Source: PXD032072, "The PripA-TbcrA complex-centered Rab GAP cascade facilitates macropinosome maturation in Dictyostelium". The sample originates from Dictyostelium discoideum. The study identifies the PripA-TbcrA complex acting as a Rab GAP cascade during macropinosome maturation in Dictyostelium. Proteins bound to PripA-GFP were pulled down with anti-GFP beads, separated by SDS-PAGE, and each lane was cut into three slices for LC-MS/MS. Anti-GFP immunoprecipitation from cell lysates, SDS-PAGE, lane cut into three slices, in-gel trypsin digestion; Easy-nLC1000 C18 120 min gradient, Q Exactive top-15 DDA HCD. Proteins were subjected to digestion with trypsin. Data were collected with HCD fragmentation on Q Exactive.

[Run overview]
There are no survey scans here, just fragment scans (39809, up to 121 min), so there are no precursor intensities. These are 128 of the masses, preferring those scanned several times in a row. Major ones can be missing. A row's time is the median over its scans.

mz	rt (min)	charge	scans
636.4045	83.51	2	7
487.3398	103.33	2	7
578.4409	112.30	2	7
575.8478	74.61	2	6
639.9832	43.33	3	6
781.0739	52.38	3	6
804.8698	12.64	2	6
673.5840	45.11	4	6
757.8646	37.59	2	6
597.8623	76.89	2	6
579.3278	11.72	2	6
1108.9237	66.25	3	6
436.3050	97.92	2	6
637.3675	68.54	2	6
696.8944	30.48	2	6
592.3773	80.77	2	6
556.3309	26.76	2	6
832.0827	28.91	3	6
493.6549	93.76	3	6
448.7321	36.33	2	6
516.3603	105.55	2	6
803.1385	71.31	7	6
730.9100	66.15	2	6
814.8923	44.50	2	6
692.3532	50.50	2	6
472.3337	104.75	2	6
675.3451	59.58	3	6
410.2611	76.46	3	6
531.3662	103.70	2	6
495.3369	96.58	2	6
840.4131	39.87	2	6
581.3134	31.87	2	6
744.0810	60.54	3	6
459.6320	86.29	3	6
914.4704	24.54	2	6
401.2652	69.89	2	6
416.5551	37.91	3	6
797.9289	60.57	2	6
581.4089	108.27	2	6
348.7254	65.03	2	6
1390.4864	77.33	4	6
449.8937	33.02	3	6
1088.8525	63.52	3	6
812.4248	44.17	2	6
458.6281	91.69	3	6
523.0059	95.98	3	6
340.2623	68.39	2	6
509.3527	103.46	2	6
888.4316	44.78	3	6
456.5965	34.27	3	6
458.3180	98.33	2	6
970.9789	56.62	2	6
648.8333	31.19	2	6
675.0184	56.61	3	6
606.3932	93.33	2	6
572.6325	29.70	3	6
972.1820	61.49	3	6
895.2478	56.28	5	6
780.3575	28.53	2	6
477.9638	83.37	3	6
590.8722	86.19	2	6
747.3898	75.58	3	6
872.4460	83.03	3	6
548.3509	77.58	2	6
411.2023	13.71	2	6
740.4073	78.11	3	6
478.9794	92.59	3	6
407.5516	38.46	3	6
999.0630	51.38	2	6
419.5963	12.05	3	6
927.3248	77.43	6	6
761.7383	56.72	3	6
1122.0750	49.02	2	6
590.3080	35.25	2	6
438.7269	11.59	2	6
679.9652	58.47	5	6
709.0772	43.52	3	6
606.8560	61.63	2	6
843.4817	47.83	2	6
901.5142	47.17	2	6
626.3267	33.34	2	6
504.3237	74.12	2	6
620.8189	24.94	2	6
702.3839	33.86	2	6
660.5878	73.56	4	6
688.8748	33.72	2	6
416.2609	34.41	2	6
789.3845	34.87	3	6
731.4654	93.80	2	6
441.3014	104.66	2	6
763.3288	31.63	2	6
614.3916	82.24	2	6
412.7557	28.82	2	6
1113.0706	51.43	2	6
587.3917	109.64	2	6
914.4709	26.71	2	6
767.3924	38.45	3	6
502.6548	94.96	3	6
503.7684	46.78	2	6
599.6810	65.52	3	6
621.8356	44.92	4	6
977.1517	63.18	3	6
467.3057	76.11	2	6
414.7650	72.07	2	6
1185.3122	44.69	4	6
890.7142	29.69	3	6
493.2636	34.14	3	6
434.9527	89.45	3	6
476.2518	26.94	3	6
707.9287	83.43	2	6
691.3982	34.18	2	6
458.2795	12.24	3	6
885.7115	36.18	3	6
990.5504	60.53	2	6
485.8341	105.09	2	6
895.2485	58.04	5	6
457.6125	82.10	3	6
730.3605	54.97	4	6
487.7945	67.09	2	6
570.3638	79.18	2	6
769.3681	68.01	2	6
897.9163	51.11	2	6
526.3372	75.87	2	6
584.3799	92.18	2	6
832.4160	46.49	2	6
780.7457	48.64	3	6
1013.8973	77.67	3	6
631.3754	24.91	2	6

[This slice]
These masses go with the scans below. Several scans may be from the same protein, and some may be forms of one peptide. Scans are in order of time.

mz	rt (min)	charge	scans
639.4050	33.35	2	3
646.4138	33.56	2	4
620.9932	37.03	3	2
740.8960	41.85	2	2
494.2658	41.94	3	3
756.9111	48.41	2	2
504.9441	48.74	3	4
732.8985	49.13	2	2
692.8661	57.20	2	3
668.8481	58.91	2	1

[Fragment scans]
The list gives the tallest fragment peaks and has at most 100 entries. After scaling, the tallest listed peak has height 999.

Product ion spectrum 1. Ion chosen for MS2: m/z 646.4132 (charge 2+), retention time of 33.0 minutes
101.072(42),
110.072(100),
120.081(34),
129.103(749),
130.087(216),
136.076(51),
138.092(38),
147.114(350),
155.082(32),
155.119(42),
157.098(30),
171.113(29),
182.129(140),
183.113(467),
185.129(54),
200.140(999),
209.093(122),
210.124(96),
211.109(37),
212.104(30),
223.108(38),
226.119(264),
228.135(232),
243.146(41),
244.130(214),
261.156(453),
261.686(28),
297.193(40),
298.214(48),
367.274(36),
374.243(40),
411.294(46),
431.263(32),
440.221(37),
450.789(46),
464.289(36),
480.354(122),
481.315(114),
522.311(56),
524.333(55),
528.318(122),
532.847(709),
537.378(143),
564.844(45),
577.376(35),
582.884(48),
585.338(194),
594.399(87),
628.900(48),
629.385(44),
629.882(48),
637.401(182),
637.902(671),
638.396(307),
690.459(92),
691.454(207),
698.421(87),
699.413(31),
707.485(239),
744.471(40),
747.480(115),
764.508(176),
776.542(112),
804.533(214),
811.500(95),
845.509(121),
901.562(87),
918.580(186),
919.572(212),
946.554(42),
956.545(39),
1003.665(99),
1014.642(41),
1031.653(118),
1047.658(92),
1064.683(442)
First choice: QVPK[Dimethyl]LLGPGLNK
Estimated probability: 90%
Close rivals: none
Source protein: Large ribosomal subunit protein uL1 (rpl10a, Q86L05)
Marked peaks: a1 (101.07), y1-H2O (129.10), y1-NH3 (130.09), y1 (147.11), internal GP (155.08), internal LG (171.11), a2 (200.14), b2-H2O (210.12), b2-NH3 (211.11), internal GPG (212.10), b2 (228.14), y2-H2O (243.15), y2-NH3 (244.13), y2 (261.16), a3 (297.19), internal PK[Dimethyl]L (367.27), y3 (374.24), y4 (431.26), b9-H2O^2 (450.79), b4-NH3 (464.29), internal PK[Dimethyl]LL (480.35), b4 (481.32), y10-NH3^2 (524.33), y5 (528.32), y10^2 (532.85), internal PK[Dimethyl]LLG (537.38), b11-NH3^2 (564.84), b5-NH3 (577.38), y6 (585.34), b5 (594.40), precursor-H2O^2 (637.40), precursor-NH3^2 (637.90), b6-NH3 (690.46), y7 (698.42), b6 (707.49), b7-NH3 (747.48), b7 (764.51), y8 (811.50), b9-NH3 (901.56), b9 (918.58), a10 (1003.67), b10-NH3 (1014.64), b10 (1031.65), y10-NH3 (1047.66), y10 (1064.68)

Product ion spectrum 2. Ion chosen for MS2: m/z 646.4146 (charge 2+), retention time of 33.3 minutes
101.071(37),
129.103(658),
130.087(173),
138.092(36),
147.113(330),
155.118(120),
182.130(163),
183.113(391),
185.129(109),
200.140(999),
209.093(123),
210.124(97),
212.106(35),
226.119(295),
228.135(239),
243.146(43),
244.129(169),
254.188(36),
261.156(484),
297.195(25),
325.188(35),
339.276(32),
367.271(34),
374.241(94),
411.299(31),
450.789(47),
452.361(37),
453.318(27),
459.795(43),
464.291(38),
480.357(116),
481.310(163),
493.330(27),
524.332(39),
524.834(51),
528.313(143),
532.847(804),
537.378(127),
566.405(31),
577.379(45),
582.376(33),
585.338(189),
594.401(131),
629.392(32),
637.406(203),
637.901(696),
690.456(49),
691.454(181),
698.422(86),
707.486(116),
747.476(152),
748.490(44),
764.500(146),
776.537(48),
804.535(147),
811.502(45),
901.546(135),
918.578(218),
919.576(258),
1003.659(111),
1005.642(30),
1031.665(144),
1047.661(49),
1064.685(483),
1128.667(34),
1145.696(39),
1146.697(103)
Same precursor as scan 1 and at about the same time. Shared peaks include scan 1's y2, y3, y5, y6, y7, y8, y10 and y10^2.
First choice: QVPK[Dimethyl]LLGPGLNK
Estimated probability: 90%
Close rivals: none
Source protein: Large ribosomal subunit protein uL1 (rpl10a, Q86L05)
Marked peaks: a1 (101.07), y1-H2O (129.10), y1-NH3 (130.09), y1 (147.11), a2 (200.14), b2-H2O (210.12), internal GPG (212.11), b2 (228.14), y2-H2O (243.15), y2-NH3 (244.13), internal PK[Dimethyl] (254.19), y2 (261.16), a3 (297.20), b3 (325.19), internal PK[Dimethyl]L (367.27), y3 (374.24), b9-H2O^2 (450.79), a4 (453.32), b9^2 (459.80), b4-NH3 (464.29), internal PK[Dimethyl]LL (480.36), b4 (481.31), y10-NH3^2 (524.33), y10-NH3^2 isotope (524.83), y5 (528.31), y10^2 (532.85), internal PK[Dimethyl]LLG (537.38), a5 (566.41), b5-NH3 (577.38), y11^2 (582.38), y6 (585.34), b5 (594.40), precursor-H2O^2 (637.41), precursor-NH3^2 (637.90), b6-NH3 (690.46), y7 (698.42), b6 (707.49), b7-NH3 (747.48), b7 (764.50), y8 (811.50), b9-NH3 (901.55), b9 (918.58), b10 (1031.67), y10-NH3 (1047.66), y10 (1064.69), b11 (1145.70)

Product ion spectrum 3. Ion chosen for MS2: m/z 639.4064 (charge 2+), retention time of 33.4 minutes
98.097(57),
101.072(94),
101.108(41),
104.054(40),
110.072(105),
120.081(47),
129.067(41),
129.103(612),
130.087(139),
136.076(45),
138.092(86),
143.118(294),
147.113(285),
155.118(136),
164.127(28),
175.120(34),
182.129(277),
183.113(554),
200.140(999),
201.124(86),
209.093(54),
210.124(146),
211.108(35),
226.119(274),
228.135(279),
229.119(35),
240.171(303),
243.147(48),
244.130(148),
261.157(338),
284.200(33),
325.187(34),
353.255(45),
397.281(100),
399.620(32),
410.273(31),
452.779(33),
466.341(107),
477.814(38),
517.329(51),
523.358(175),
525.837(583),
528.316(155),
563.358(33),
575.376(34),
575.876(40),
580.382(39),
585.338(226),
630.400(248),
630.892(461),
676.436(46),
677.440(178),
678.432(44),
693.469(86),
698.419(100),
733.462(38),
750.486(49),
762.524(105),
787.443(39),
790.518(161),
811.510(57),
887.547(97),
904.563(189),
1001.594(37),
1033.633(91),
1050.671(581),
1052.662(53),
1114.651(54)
Compared with scan 1, the neutral mass is about 14.01 Da lighter. Recurring here: that scan's b2, y1, y2, y5, y6, y7 and y8. Moved by the same mass: that scan's b5 to 580.38, b6 to 693.47, b7 to 750.49, b9 to 904.56, y10 to 1050.67.
First choice: QVPK[Methyl]LLGPGLNK
Estimated probability: 90%
Close rivals: none
Source protein: Large ribosomal subunit protein uL1 (rpl10a, Q86L05)
Marked peaks: a1 (101.07), K immonium (101.11), y1-H2O (129.10), y1-NH3 (130.09), y1 (147.11), a2 (200.14), b2-H2O (210.12), b2-NH3 (211.11), b2 (228.14), internal PK[Methyl] (240.17), y2-H2O (243.15), y2-NH3 (244.13), y2 (261.16), internal LLG (284.20), b3 (325.19), internal PK[Methyl]L (353.26), b9^2 (452.78), internal PK[Methyl]LL (466.34), y10-NH3^2 (517.33), y10^2 (525.84), y5 (528.32), b5-NH3 (563.36), y11^2 (575.38), y11^2 isotope (575.88), b5 (580.38), y6 (585.34), precursor-H2O^2 (630.40), precursor-NH3^2 (630.89), b6-NH3 (676.44), b6 (693.47), y7 (698.42), b7-NH3 (733.46), b7 (750.49), y8 (811.51), b9-NH3 (887.55), b9 (904.56), y10-NH3 (1033.63), y10 (1050.67), b11-NH3 (1114.65)

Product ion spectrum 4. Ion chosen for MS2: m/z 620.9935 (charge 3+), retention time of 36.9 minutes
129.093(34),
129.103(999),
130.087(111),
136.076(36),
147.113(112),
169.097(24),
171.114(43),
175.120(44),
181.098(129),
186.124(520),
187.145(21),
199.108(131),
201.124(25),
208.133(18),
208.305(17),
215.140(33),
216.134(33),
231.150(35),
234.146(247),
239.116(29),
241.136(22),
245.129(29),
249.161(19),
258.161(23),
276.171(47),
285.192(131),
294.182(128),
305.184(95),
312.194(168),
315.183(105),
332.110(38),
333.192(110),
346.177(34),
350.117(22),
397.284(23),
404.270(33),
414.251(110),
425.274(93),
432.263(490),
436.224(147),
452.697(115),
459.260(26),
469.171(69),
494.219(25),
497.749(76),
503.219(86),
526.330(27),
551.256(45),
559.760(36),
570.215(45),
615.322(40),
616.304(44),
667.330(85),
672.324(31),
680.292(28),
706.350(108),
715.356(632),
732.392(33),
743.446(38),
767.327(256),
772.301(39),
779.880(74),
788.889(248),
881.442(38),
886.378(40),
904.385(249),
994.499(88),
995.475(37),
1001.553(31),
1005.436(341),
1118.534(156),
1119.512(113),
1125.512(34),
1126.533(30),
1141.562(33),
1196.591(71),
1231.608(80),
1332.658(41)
First choice: VGKFPTLLTHSEDMASK
Estimated probability: 99%
Close rivals: none
Source protein: Large ribosomal subunit protein uL1 (rpl10a, Q86L05)
Marked peaks: a2 (129.10), y1-NH3 (130.09), y1 (147.11), internal PT-CO (171.11), internal PT-H2O (181.10), internal GK (186.12), internal TL-CO (187.15), internal PT (199.11), internal TL (215.14), y2-H2O (216.13), y2 (234.15), internal TH (239.12), internal FP (245.13), internal KF (276.17), b3 (285.19), internal PTL-H2O (294.18), y3 (305.18), internal PTL (312.19), internal SED (332.11), internal GKF (333.19), internal FPT (346.18), a4 (404.27), b4-H2O (414.25), internal PTLL (425.27), b4 (432.26), y4 (436.22), y8^2 (452.70), internal FPTL (459.26), internal HSED (469.17), y9-H2O^2 (494.22), y9^2 (503.22), y5 (551.26), y10^2 (559.76), precursor-NH3^3 (615.32), y11^2 (616.30), y6 (680.29), y13-H2O^2 (706.35), y13^2 (715.36), b7 (743.45), y7 (767.33), y14-H2O^2 (779.88), y14^2 (788.89), y16^2 (881.44), y8-H2O (886.38), y8 (904.39), y9 (1005.44), y10 (1118.53), y11 (1231.61), y12 (1332.66)

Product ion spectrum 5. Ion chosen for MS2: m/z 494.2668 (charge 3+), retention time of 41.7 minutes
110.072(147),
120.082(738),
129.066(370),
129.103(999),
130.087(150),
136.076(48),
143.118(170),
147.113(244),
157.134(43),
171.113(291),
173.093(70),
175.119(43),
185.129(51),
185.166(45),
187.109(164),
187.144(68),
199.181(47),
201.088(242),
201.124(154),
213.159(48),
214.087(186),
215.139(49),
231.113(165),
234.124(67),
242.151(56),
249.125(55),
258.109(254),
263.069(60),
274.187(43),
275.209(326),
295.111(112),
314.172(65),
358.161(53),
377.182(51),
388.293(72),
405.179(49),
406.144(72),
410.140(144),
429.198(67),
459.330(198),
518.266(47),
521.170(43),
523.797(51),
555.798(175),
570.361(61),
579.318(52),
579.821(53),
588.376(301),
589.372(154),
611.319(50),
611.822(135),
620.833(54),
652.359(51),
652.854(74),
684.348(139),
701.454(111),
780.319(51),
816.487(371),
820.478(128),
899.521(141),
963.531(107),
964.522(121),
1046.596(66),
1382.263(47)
First choice: IGAEFM[Oxidation]DIEALKK
Estimated probability: 99%
Close rivals: none
Source protein: Large ribosomal subunit protein uL1 (rpl10a, Q86L05)
Marked peaks: F immonium (120.08), internal GA (129.07), y1-H2O (129.10), y1-NH3 (130.09), a2 (143.12), y1 (147.11), internal AL-CO (157.13), b2 (171.11), internal AE-CO (173.09), internal AL (185.13), internal AE (201.09), b3 (242.15), internal GAE (258.11), internal M[Oxidation]D (263.07), y2 (275.21), internal FM[Oxidation] (295.11), internal IEA (314.17), internal DIE (358.16), y3 (388.29), internal GAEF (405.18), internal FM[Oxidation]D (410.14), internal DIEA (429.20), y4 (459.33), b5 (518.27), y9-CH4SO^2 (523.80), y9^2 (555.80), y5-H2O (570.36), y5 (588.38), y10-H2O^2 (611.32), y12^2 (684.35), y6 (701.45), b7 (780.32), y7 (816.49), y8-CH4SO (899.52), y8 (963.53), y9-CH4SO (1046.60)

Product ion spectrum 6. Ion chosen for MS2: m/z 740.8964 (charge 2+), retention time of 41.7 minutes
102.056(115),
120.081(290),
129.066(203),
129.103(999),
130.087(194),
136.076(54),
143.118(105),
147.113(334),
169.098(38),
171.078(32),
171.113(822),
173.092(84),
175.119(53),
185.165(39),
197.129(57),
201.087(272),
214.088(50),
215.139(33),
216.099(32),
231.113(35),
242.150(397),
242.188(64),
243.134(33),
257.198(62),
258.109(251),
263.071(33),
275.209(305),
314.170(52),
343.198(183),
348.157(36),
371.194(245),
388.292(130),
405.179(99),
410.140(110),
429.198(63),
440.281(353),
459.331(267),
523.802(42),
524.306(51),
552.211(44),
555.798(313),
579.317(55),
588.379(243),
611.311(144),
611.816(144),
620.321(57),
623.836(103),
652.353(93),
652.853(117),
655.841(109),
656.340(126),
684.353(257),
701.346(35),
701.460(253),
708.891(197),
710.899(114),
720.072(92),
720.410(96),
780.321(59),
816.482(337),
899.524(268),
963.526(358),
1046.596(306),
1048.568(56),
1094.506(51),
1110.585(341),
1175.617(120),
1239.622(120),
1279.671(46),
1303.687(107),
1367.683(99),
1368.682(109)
The same neutral mass as scan 5, at another charge and at about the same time. Shared peaks include that scan's y3, y4, y5, y6, y7, y8, y9^2 and y12^2.
First choice: IGAEFM[Oxidation]DIEALKK
Estimated probability: 99%
Close rivals: none
Source protein: Large ribosomal subunit protein uL1 (rpl10a, Q86L05)
Marked peaks: E immonium (102.06), F immonium (120.08), internal GA (129.07), y1-H2O (129.10), y1-NH3 (130.09), a2 (143.12), y1 (147.11), b2 (171.11), internal AE-CO (173.09), internal AE (201.09), internal IE-CO (215.14), b3 (242.15), internal LK (242.19), internal IE (243.13), y2-H2O (257.20), internal GAE (258.11), internal M[Oxidation]D (263.07), y2 (275.21), internal IEA (314.17), a4 (343.20), internal AEF (348.16), b4 (371.19), y3 (388.29), internal GAEF (405.18), internal FM[Oxidation]D (410.14), internal DIEA (429.20), y4 (459.33), y9-CH4SO^2 (523.80), y9-CH4SO^2 isotope (524.31), y9^2 (555.80), y5 (588.38), y10-H2O^2 (611.31), y10-NH3^2 (611.82), y10^2 (620.32), y11-CH4SO^2 (623.84), y12-CH4SO^2 (652.35), y12-CH4SO^2 isotope (652.85), y11^2 (655.84), y11^2 isotope (656.34), y12^2 (684.35), y6 (701.46), precursor-CH4SO^2 (708.89), b7 (780.32), y7 (816.48), y8-CH4SO (899.52), y8 (963.53), y9-CH4SO (1046.60), y9 (1110.59), y10 (1239.62), y12-CH4SO (1303.69), y12 (1367.68), y12 isotope (1368.68)

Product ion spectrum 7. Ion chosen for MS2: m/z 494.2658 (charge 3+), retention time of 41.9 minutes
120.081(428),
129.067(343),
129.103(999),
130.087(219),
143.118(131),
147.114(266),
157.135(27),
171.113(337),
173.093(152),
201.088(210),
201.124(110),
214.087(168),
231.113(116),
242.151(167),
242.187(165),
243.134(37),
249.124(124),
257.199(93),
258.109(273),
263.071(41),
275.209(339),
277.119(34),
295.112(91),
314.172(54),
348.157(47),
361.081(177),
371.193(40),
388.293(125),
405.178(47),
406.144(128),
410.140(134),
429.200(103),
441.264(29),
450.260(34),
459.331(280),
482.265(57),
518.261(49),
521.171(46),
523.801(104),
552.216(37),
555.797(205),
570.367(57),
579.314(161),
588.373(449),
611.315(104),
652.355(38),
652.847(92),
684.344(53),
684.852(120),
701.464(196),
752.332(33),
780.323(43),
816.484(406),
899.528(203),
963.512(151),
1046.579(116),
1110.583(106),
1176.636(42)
The same neutral mass as scan 6, at another charge and at about the same time. Recurring here: that scan's y4, y5, y6, y7, y8, y9, y9^2 and y12^2.
First choice: IGAEFM[Oxidation]DIEALKK
Estimated probability: 99%
Close rivals: none
Source protein: Large ribosomal subunit protein uL1 (rpl10a, Q86L05)
Marked peaks: F immonium (120.08), internal GA (129.07), y1-H2O (129.10), y1-NH3 (130.09), a2 (143.12), y1 (147.11), b2 (171.11), internal AE-CO (173.09), internal AE (201.09), b3 (242.15), internal LK (242.19), internal IE (243.13), internal EF-CO (249.12), y2-H2O (257.20), internal GAE (258.11), internal M[Oxidation]D (263.07), y2 (275.21), internal EF (277.12), internal FM[Oxidation] (295.11), internal IEA (314.17), internal AEF (348.16), b4 (371.19), y3 (388.29), internal GAEF (405.18), internal FM[Oxidation]D (410.14), internal DIEA (429.20), y4 (459.33), y8^2 (482.27), b5 (518.26), y9-CH4SO^2 (523.80), y9^2 (555.80), y5-H2O (570.37), y5 (588.37), y10-H2O^2 (611.32), y12^2 (684.34), y6 (701.46), a7 (752.33), b7 (780.32), y7 (816.48), y8-CH4SO (899.53), y8 (963.51), y9 (1110.58)

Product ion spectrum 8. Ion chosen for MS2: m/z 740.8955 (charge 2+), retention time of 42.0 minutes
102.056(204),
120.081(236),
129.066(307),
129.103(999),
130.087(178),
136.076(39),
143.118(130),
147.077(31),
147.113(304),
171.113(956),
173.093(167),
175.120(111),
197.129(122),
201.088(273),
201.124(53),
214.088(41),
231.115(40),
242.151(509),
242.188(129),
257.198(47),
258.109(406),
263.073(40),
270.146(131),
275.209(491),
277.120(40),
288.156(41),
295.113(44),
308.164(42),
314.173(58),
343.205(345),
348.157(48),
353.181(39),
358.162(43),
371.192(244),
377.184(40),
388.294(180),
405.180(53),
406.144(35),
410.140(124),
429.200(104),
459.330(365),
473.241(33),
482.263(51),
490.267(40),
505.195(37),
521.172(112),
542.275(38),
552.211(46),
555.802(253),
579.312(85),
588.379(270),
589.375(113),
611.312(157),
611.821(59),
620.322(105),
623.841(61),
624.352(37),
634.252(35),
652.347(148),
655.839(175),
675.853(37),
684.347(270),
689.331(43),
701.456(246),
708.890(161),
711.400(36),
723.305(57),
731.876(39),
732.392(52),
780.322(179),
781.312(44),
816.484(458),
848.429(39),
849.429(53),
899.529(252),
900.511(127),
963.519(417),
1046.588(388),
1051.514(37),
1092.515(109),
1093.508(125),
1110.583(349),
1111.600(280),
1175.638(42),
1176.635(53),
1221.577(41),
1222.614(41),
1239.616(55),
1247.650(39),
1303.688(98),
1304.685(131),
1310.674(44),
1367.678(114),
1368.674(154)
Same neutral mass as scan 7, in a different charge state and at about the same time. The peaks in common include that scan's y5, y6, y7, y8, y8^2, y9, y9^2 and y12^2.
First choice: IGAEFM[Oxidation]DIEALKK
Estimated probability: 99%
Close rivals: none
Source protein: Large ribosomal subunit protein uL1 (rpl10a, Q86L05)
Marked peaks: E immonium (102.06), F immonium (120.08), internal GA (129.07), y1-H2O (129.10), y1-NH3 (130.09), a2 (143.12), y1 (147.11), b2 (171.11), internal AE-CO (173.09), internal AE (201.09), b3 (242.15), internal LK (242.19), y2-H2O (257.20), internal GAE (258.11), internal M[Oxidation]D (263.07), y2 (275.21), internal EF (277.12), internal FM[Oxidation] (295.11), internal IEA (314.17), internal AEF (348.16), b4-H2O (353.18), internal DIE (358.16), b4 (371.19), y3 (388.29), internal GAEF (405.18), internal FM[Oxidation]D (410.14), internal DIEA (429.20), y4 (459.33), y8^2 (482.26), internal M[Oxidation]DIE (505.20), y9^2 (555.80), y5 (588.38), y10-H2O^2 (611.31), y10^2 (620.32), y11-CH4SO^2 (623.84), y12-CH4SO^2 (652.35), y11^2 (655.84), y12^2 (684.35), y6 (701.46), precursor-CH4SO^2 (708.89), precursor-H2O^2 (731.88), b7 (780.32), y7 (816.48), y8 (963.52), y9-CH4SO (1046.59), b10 (1093.51), y9 (1110.58), y10-CH4SO (1175.64), y10-CH4SO isotope (1176.64), y10-NH3 (1222.61), y10 (1239.62), y12-CH4SO (1303.69), y12-CH4SO isotope (1304.69), y11 (1310.67), y12 (1367.68), y12 isotope (1368.67)

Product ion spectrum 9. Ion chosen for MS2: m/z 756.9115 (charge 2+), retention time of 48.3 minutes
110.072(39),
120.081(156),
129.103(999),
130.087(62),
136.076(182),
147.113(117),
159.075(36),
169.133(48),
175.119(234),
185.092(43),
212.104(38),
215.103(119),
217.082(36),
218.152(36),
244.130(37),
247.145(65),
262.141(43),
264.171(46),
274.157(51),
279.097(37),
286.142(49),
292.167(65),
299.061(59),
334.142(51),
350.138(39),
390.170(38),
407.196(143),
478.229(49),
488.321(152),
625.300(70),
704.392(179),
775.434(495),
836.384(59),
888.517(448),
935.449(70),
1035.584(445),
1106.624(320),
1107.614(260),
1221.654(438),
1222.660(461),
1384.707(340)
First choice: KYDAFLASESILR
Estimated probability: 99%
Close rivals: none
Source protein: Large ribosomal subunit protein uL1 (rpl10a, Q86L05)
Marked peaks: F immonium (120.08), Y immonium (136.08), internal AS (159.08), y1 (175.12), internal SE (217.08), a2 (264.17), b2-H2O (274.16), internal YD (279.10), b2 (292.17), internal DAF (334.14), internal YDA (350.14), b3-NH3 (390.17), b3 (407.20), b4 (478.23), y4 (488.32), b5 (625.30), y6 (704.39), y7 (775.43), y8 (888.52), y9 (1035.58), y10 (1106.62), y11 (1221.65), y11 isotope (1222.66), y12 (1384.71)

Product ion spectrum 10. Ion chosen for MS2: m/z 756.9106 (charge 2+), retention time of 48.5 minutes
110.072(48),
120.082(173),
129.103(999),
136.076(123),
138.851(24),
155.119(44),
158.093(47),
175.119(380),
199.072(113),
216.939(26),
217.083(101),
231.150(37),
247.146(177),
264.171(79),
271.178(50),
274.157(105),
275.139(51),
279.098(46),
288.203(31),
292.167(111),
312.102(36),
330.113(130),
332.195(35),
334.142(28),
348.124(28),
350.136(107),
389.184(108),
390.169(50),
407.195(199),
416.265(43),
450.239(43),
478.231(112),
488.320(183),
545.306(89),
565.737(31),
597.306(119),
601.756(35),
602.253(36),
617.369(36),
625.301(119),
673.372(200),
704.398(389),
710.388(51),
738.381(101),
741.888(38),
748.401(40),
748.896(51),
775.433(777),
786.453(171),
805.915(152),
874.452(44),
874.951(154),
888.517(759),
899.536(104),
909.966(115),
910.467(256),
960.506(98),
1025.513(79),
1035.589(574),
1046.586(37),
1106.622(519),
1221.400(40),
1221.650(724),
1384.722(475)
Same precursor as scan 9 and at about the same time. Recurring here: that scan's y4, y6, y7, y8, y9, y10, y11 and y12.
First choice: KYDAFLASESILR
Estimated probability: 99%
Close rivals: none
Source protein: Large ribosomal subunit protein uL1 (rpl10a, Q86L05)
Marked peaks: F immonium (120.08), Y immonium (136.08), y1-NH3 (158.09), y1 (175.12), internal SE-H2O (199.07), internal SE (217.08), a2 (264.17), y2-NH3 (271.18), b2-H2O (274.16), b2-NH3 (275.14), internal YD (279.10), y2 (288.20), b2 (292.17), internal AFL (332.20), internal DAF (334.14), internal YDA (350.14), b3-H2O (389.18), b3-NH3 (390.17), b3 (407.20), a4 (450.24), b4 (478.23), y4 (488.32), y10-NH3^2 (545.31), a5 (597.31), y5 (617.37), b5 (625.30), y6 (704.40), a6 (710.39), b6 (738.38), precursor-NH3^2 (748.40), precursor-NH3^2 isotope (748.90), y7 (775.43), y8 (888.52), y9 (1035.59), y10 (1106.62), y11 (1221.65), y12 (1384.72)

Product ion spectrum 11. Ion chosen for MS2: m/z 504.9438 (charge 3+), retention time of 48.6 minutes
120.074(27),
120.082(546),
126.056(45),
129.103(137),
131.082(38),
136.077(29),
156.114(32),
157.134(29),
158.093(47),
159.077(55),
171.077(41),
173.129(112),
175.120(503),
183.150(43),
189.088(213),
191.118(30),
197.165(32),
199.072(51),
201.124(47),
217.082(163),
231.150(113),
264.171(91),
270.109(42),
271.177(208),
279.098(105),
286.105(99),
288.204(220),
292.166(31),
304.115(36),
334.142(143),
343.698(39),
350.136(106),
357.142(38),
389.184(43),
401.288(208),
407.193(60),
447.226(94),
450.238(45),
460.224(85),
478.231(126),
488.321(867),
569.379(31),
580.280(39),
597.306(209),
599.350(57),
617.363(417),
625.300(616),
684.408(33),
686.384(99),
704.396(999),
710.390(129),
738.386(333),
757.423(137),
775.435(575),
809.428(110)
The same neutral mass as scan 9, at another charge and at about the same time. The peaks in common include that scan's b2, b3, b4, b5, y1, y4, y6 and y7.
First choice: KYDAFLASESILR
Estimated probability: 99%
Close rivals: none
Source protein: Large ribosomal subunit protein uL1 (rpl10a, Q86L05)
Marked peaks: F immonium (120.08), internal AS-CO (131.08), Y immonium (136.08), y1-NH3 (158.09), internal AS (159.08), internal SI-CO (173.13), y1 (175.12), internal SE-CO (189.09), internal SE-H2O (199.07), internal SI (201.12), internal SE (217.08), a2 (264.17), y2-NH3 (271.18), internal YD (279.10), internal SES-H2O (286.11), y2 (288.20), b2 (292.17), internal SES (304.12), internal DAF (334.14), y6-H2O^2 (343.70), internal YDA (350.14), b3-H2O (389.18), y3 (401.29), b3 (407.19), internal DAFL (447.23), a4 (450.24), b4-H2O (460.22), b4 (478.23), y4 (488.32), a5 (597.31), y5-H2O (599.35), y5 (617.36), b5 (625.30), y6-H2O (686.38), y6 (704.40), a6 (710.39), b6 (738.39), y7-H2O (757.42), y7 (775.44), b7 (809.43)

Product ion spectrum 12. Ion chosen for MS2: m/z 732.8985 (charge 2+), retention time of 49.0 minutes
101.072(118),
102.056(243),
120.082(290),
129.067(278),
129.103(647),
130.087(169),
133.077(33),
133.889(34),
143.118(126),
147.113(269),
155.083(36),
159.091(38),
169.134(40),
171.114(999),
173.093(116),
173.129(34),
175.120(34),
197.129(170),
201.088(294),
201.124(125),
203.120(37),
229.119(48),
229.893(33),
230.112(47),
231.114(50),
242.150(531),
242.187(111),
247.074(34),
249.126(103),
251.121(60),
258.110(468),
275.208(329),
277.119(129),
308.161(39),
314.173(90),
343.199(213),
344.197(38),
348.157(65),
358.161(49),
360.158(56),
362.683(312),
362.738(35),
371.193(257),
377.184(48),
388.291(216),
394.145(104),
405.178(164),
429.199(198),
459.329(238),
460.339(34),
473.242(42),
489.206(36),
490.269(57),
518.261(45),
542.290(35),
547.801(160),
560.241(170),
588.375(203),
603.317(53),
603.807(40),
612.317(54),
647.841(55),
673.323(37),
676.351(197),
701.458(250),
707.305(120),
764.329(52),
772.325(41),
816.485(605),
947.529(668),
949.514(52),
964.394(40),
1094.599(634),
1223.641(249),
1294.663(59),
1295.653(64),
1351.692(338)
Against scan 7, the neutral mass is about 15.99 Da lighter. The peaks in common include scan 7's b5, y1, y2, y3, y4, y5, y6 and y7. Shifted by that mass, divided by the ion's charge: scan 7's b7 to 764.33, y8 to 947.53, y9 to 1094.60, y9^2 to 547.80, y12^2 to 676.35.
First choice: IGAEFMDIEALKK
Estimated probability: 99%
Close rivals: none
Source protein: Large ribosomal subunit protein uL1 (rpl10a, Q86L05)
Marked peaks: internal GA-CO (101.07), E immonium (102.06), F immonium (120.08), internal GA (129.07), y1-H2O (129.10), y1-NH3 (130.09), a2 (143.12), y1 (147.11), b2 (171.11), internal AE-CO (173.09), internal AE (201.09), internal DI-CO (201.12), internal DI (229.12), b3 (242.15), internal LK (242.19), internal MD (247.07), internal EF-CO (249.13), internal GAE (258.11), y2 (275.21), internal EF (277.12), internal IEA (314.17), a4 (343.20), internal AEF (348.16), internal DIE (358.16), internal MDI (360.16), b4 (371.19), y3 (388.29), internal FMD (394.15), internal GAEF (405.18), internal DIEA (429.20), y4 (459.33), internal MDIE (489.21), a5 (490.27), b5 (518.26), y9^2 (547.80), y5 (588.38), y10-H2O^2 (603.32), y10-NH3^2 (603.81), y10^2 (612.32), y11^2 (647.84), y12^2 (676.35), y6 (701.46), b7 (764.33), y7 (816.49), y8 (947.53), y9 (1094.60), y10 (1223.64), y11 (1294.66), y12 (1351.69)

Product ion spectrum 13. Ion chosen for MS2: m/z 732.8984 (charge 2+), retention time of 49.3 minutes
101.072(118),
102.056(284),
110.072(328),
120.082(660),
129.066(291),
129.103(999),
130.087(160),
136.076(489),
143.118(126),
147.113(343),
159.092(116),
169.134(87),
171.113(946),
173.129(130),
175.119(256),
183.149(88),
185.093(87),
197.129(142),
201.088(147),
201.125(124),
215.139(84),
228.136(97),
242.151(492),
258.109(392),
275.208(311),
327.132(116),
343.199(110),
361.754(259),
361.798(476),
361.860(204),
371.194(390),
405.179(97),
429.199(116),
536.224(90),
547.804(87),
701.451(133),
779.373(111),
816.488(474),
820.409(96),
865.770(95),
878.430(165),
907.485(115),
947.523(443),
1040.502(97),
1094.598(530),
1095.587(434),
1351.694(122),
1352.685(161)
Same precursor as scan 12 and at about the same time. Shared peaks include scan 12's y1, y2, y6, y7, y8, y9, y9^2 and y12.
First choice: IGAEFMDIEALKK
Estimated probability: 99%
Close rivals: none
Source protein: Large ribosomal subunit protein uL1 (rpl10a, Q86L05)
Marked peaks: internal GA-CO (101.07), E immonium (102.06), F immonium (120.08), internal GA (129.07), y1-H2O (129.10), y1-NH3 (130.09), a2 (143.12), y1 (147.11), b2 (171.11), internal AE (201.09), b3 (242.15), internal GAE (258.11), y2 (275.21), a4 (343.20), b4 (371.19), internal GAEF (405.18), internal DIEA (429.20), y9^2 (547.80), y6 (701.45), y7 (816.49), y8 (947.52), y9 (1094.60), y12 (1351.69)

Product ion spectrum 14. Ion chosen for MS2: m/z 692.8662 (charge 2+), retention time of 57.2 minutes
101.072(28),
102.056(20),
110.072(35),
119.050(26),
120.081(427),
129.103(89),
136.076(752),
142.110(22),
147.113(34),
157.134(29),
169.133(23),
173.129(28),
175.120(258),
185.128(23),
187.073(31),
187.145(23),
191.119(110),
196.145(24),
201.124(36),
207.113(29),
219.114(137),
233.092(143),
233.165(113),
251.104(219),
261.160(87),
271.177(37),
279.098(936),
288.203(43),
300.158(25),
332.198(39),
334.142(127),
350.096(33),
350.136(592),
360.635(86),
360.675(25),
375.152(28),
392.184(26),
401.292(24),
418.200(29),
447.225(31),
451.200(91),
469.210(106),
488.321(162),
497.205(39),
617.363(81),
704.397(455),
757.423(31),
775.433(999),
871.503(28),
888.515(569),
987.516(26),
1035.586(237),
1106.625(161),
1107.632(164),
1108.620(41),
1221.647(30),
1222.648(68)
Compared with scan 10, this peptide measures about 128.09 Da lighter. Shared peaks include that scan's y4, y5, y6, y7, y8, y9, y10 and y11. Moved by the same mass: that scan's b3 to 279.10 (b2 here), b4 to 350.14 (b3 here), b5 to 497.21 (b4 here).
First choice: YDAFLASESILR
Estimated probability: 99%
Close rivals: none
Source protein: Large ribosomal subunit protein uL1 (rpl10a, Q86L05)
Marked peaks: E immonium (102.06), F immonium (120.08), Y immonium (136.08), internal LA-CO (157.13), internal SI-CO (173.13), y1 (175.12), internal LA (185.13), internal DA (187.07), internal AF-CO (191.12), internal SI (201.12), internal AF (219.11), internal FL-CO (233.17), a2 (251.10), internal FL (261.16), y2-NH3 (271.18), b2 (279.10), y2 (288.20), internal AFL (332.20), internal DAF (334.14), b3 (350.14), internal ASES (375.15), y3 (401.29), internal DAFL (447.23), a4 (469.21), y4 (488.32), b4 (497.21), y5 (617.36), y6 (704.40), y7-H2O (757.42), y7 (775.43), y8 (888.52), y9 (1035.59), y10 (1106.63), y10 isotope (1107.63), y11 (1221.65)

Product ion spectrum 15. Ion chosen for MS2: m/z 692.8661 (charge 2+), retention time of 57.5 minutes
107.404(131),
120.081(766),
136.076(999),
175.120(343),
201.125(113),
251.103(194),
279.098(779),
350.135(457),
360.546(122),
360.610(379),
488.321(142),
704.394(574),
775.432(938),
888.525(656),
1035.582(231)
The same precursor as scan 14 and at about the same time. The peaks in common include scan 14's b2, b3, y1, y4, y6, y7, y8 and y9.
First choice: YDAFLASESILR
Estimated probability: 99%
Close rivals: none
Source protein: Large ribosomal subunit protein uL1 (rpl10a, Q86L05)
Marked peaks: F immonium (120.08), Y immonium (136.08), y1 (175.12), internal SI (201.13), a2 (251.10), b2 (279.10), b3 (350.14), y4 (488.32), y6 (704.39), y7 (775.43), y8 (888.53), y9 (1035.58)

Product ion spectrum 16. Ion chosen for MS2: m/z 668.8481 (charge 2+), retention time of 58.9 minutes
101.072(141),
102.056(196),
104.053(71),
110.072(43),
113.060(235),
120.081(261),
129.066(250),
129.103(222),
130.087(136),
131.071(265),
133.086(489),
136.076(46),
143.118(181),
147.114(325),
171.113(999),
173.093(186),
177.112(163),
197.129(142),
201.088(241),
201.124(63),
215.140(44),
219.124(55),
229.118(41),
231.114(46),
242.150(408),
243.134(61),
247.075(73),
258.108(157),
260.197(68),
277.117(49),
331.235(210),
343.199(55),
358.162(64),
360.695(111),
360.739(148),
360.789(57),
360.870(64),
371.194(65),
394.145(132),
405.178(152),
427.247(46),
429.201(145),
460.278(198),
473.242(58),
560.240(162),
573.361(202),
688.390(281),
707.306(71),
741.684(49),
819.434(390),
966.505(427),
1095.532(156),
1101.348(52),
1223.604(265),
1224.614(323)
Against scan 13, the neutral mass is about 128.10 Da lighter. The peaks in common include scan 13's b2, b3, b4 and y1. Moved by the same mass: that scan's y6 to 573.36 (y5 here), y7 to 688.39 (y6 here), y8 to 819.43 (y7 here), y9 to 966.51 (y8 here), y12 to 1223.60 (y11 here).
First choice: IGAEFMDIEALK
Estimated probability: 99%
Close rivals: none
Source protein: Large ribosomal subunit protein uL1 (rpl10a, Q86L05)
Marked peaks: internal GA-CO (101.07), E immonium (102.06), M immonium (104.05), F immonium (120.08), internal GA (129.07), y1-H2O (129.10), y1-NH3 (130.09), a2 (143.12), y1 (147.11), b2 (171.11), internal AE-CO (173.09), internal AE (201.09), internal DI-CO (201.12), internal IE-CO (215.14), internal DI (229.12), b3 (242.15), internal IE (243.13), internal MD (247.08), internal GAE (258.11), y2 (260.20), internal EF (277.12), y3 (331.24), a4 (343.20), internal DIE (358.16), b4 (371.19), internal FMD (394.15), internal GAEF (405.18), internal DIEA (429.20), y4 (460.28), y5 (573.36), y6 (688.39), y7 (819.43), y8 (966.51), y9 (1095.53), y11 (1223.60), y11 isotope (1224.61)

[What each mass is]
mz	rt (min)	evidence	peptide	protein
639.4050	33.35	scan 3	QVPK[Methyl]LLGPGLNK	rpl10a
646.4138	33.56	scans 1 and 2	QVPK[Dimethyl]LLGPGLNK	rpl10a
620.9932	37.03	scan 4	VGKFPTLLTHSEDMASK	rpl10a
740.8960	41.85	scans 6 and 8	IGAEFM[Oxidation]DIEALKK	rpl10a
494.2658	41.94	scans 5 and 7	IGAEFM[Oxidation]DIEALKK	rpl10a
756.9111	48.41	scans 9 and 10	KYDAFLASESILR	rpl10a
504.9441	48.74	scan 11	KYDAFLASESILR	rpl10a
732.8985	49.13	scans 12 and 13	IGAEFMDIEALKK	rpl10a
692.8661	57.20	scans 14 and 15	YDAFLASESILR	rpl10a
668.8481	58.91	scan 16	IGAEFMDIEALK	rpl10a

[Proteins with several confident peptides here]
- Scans 1, 2, 3, 4, 5, 6, 7, 8, 9, 10, 11, 12, 13, 14, 15 and 16: 6 peptides of Large ribosomal subunit protein uL1 (rpl10a, Q86L05). These scans cover residues 79-91 and 106-147 of its 217 residues.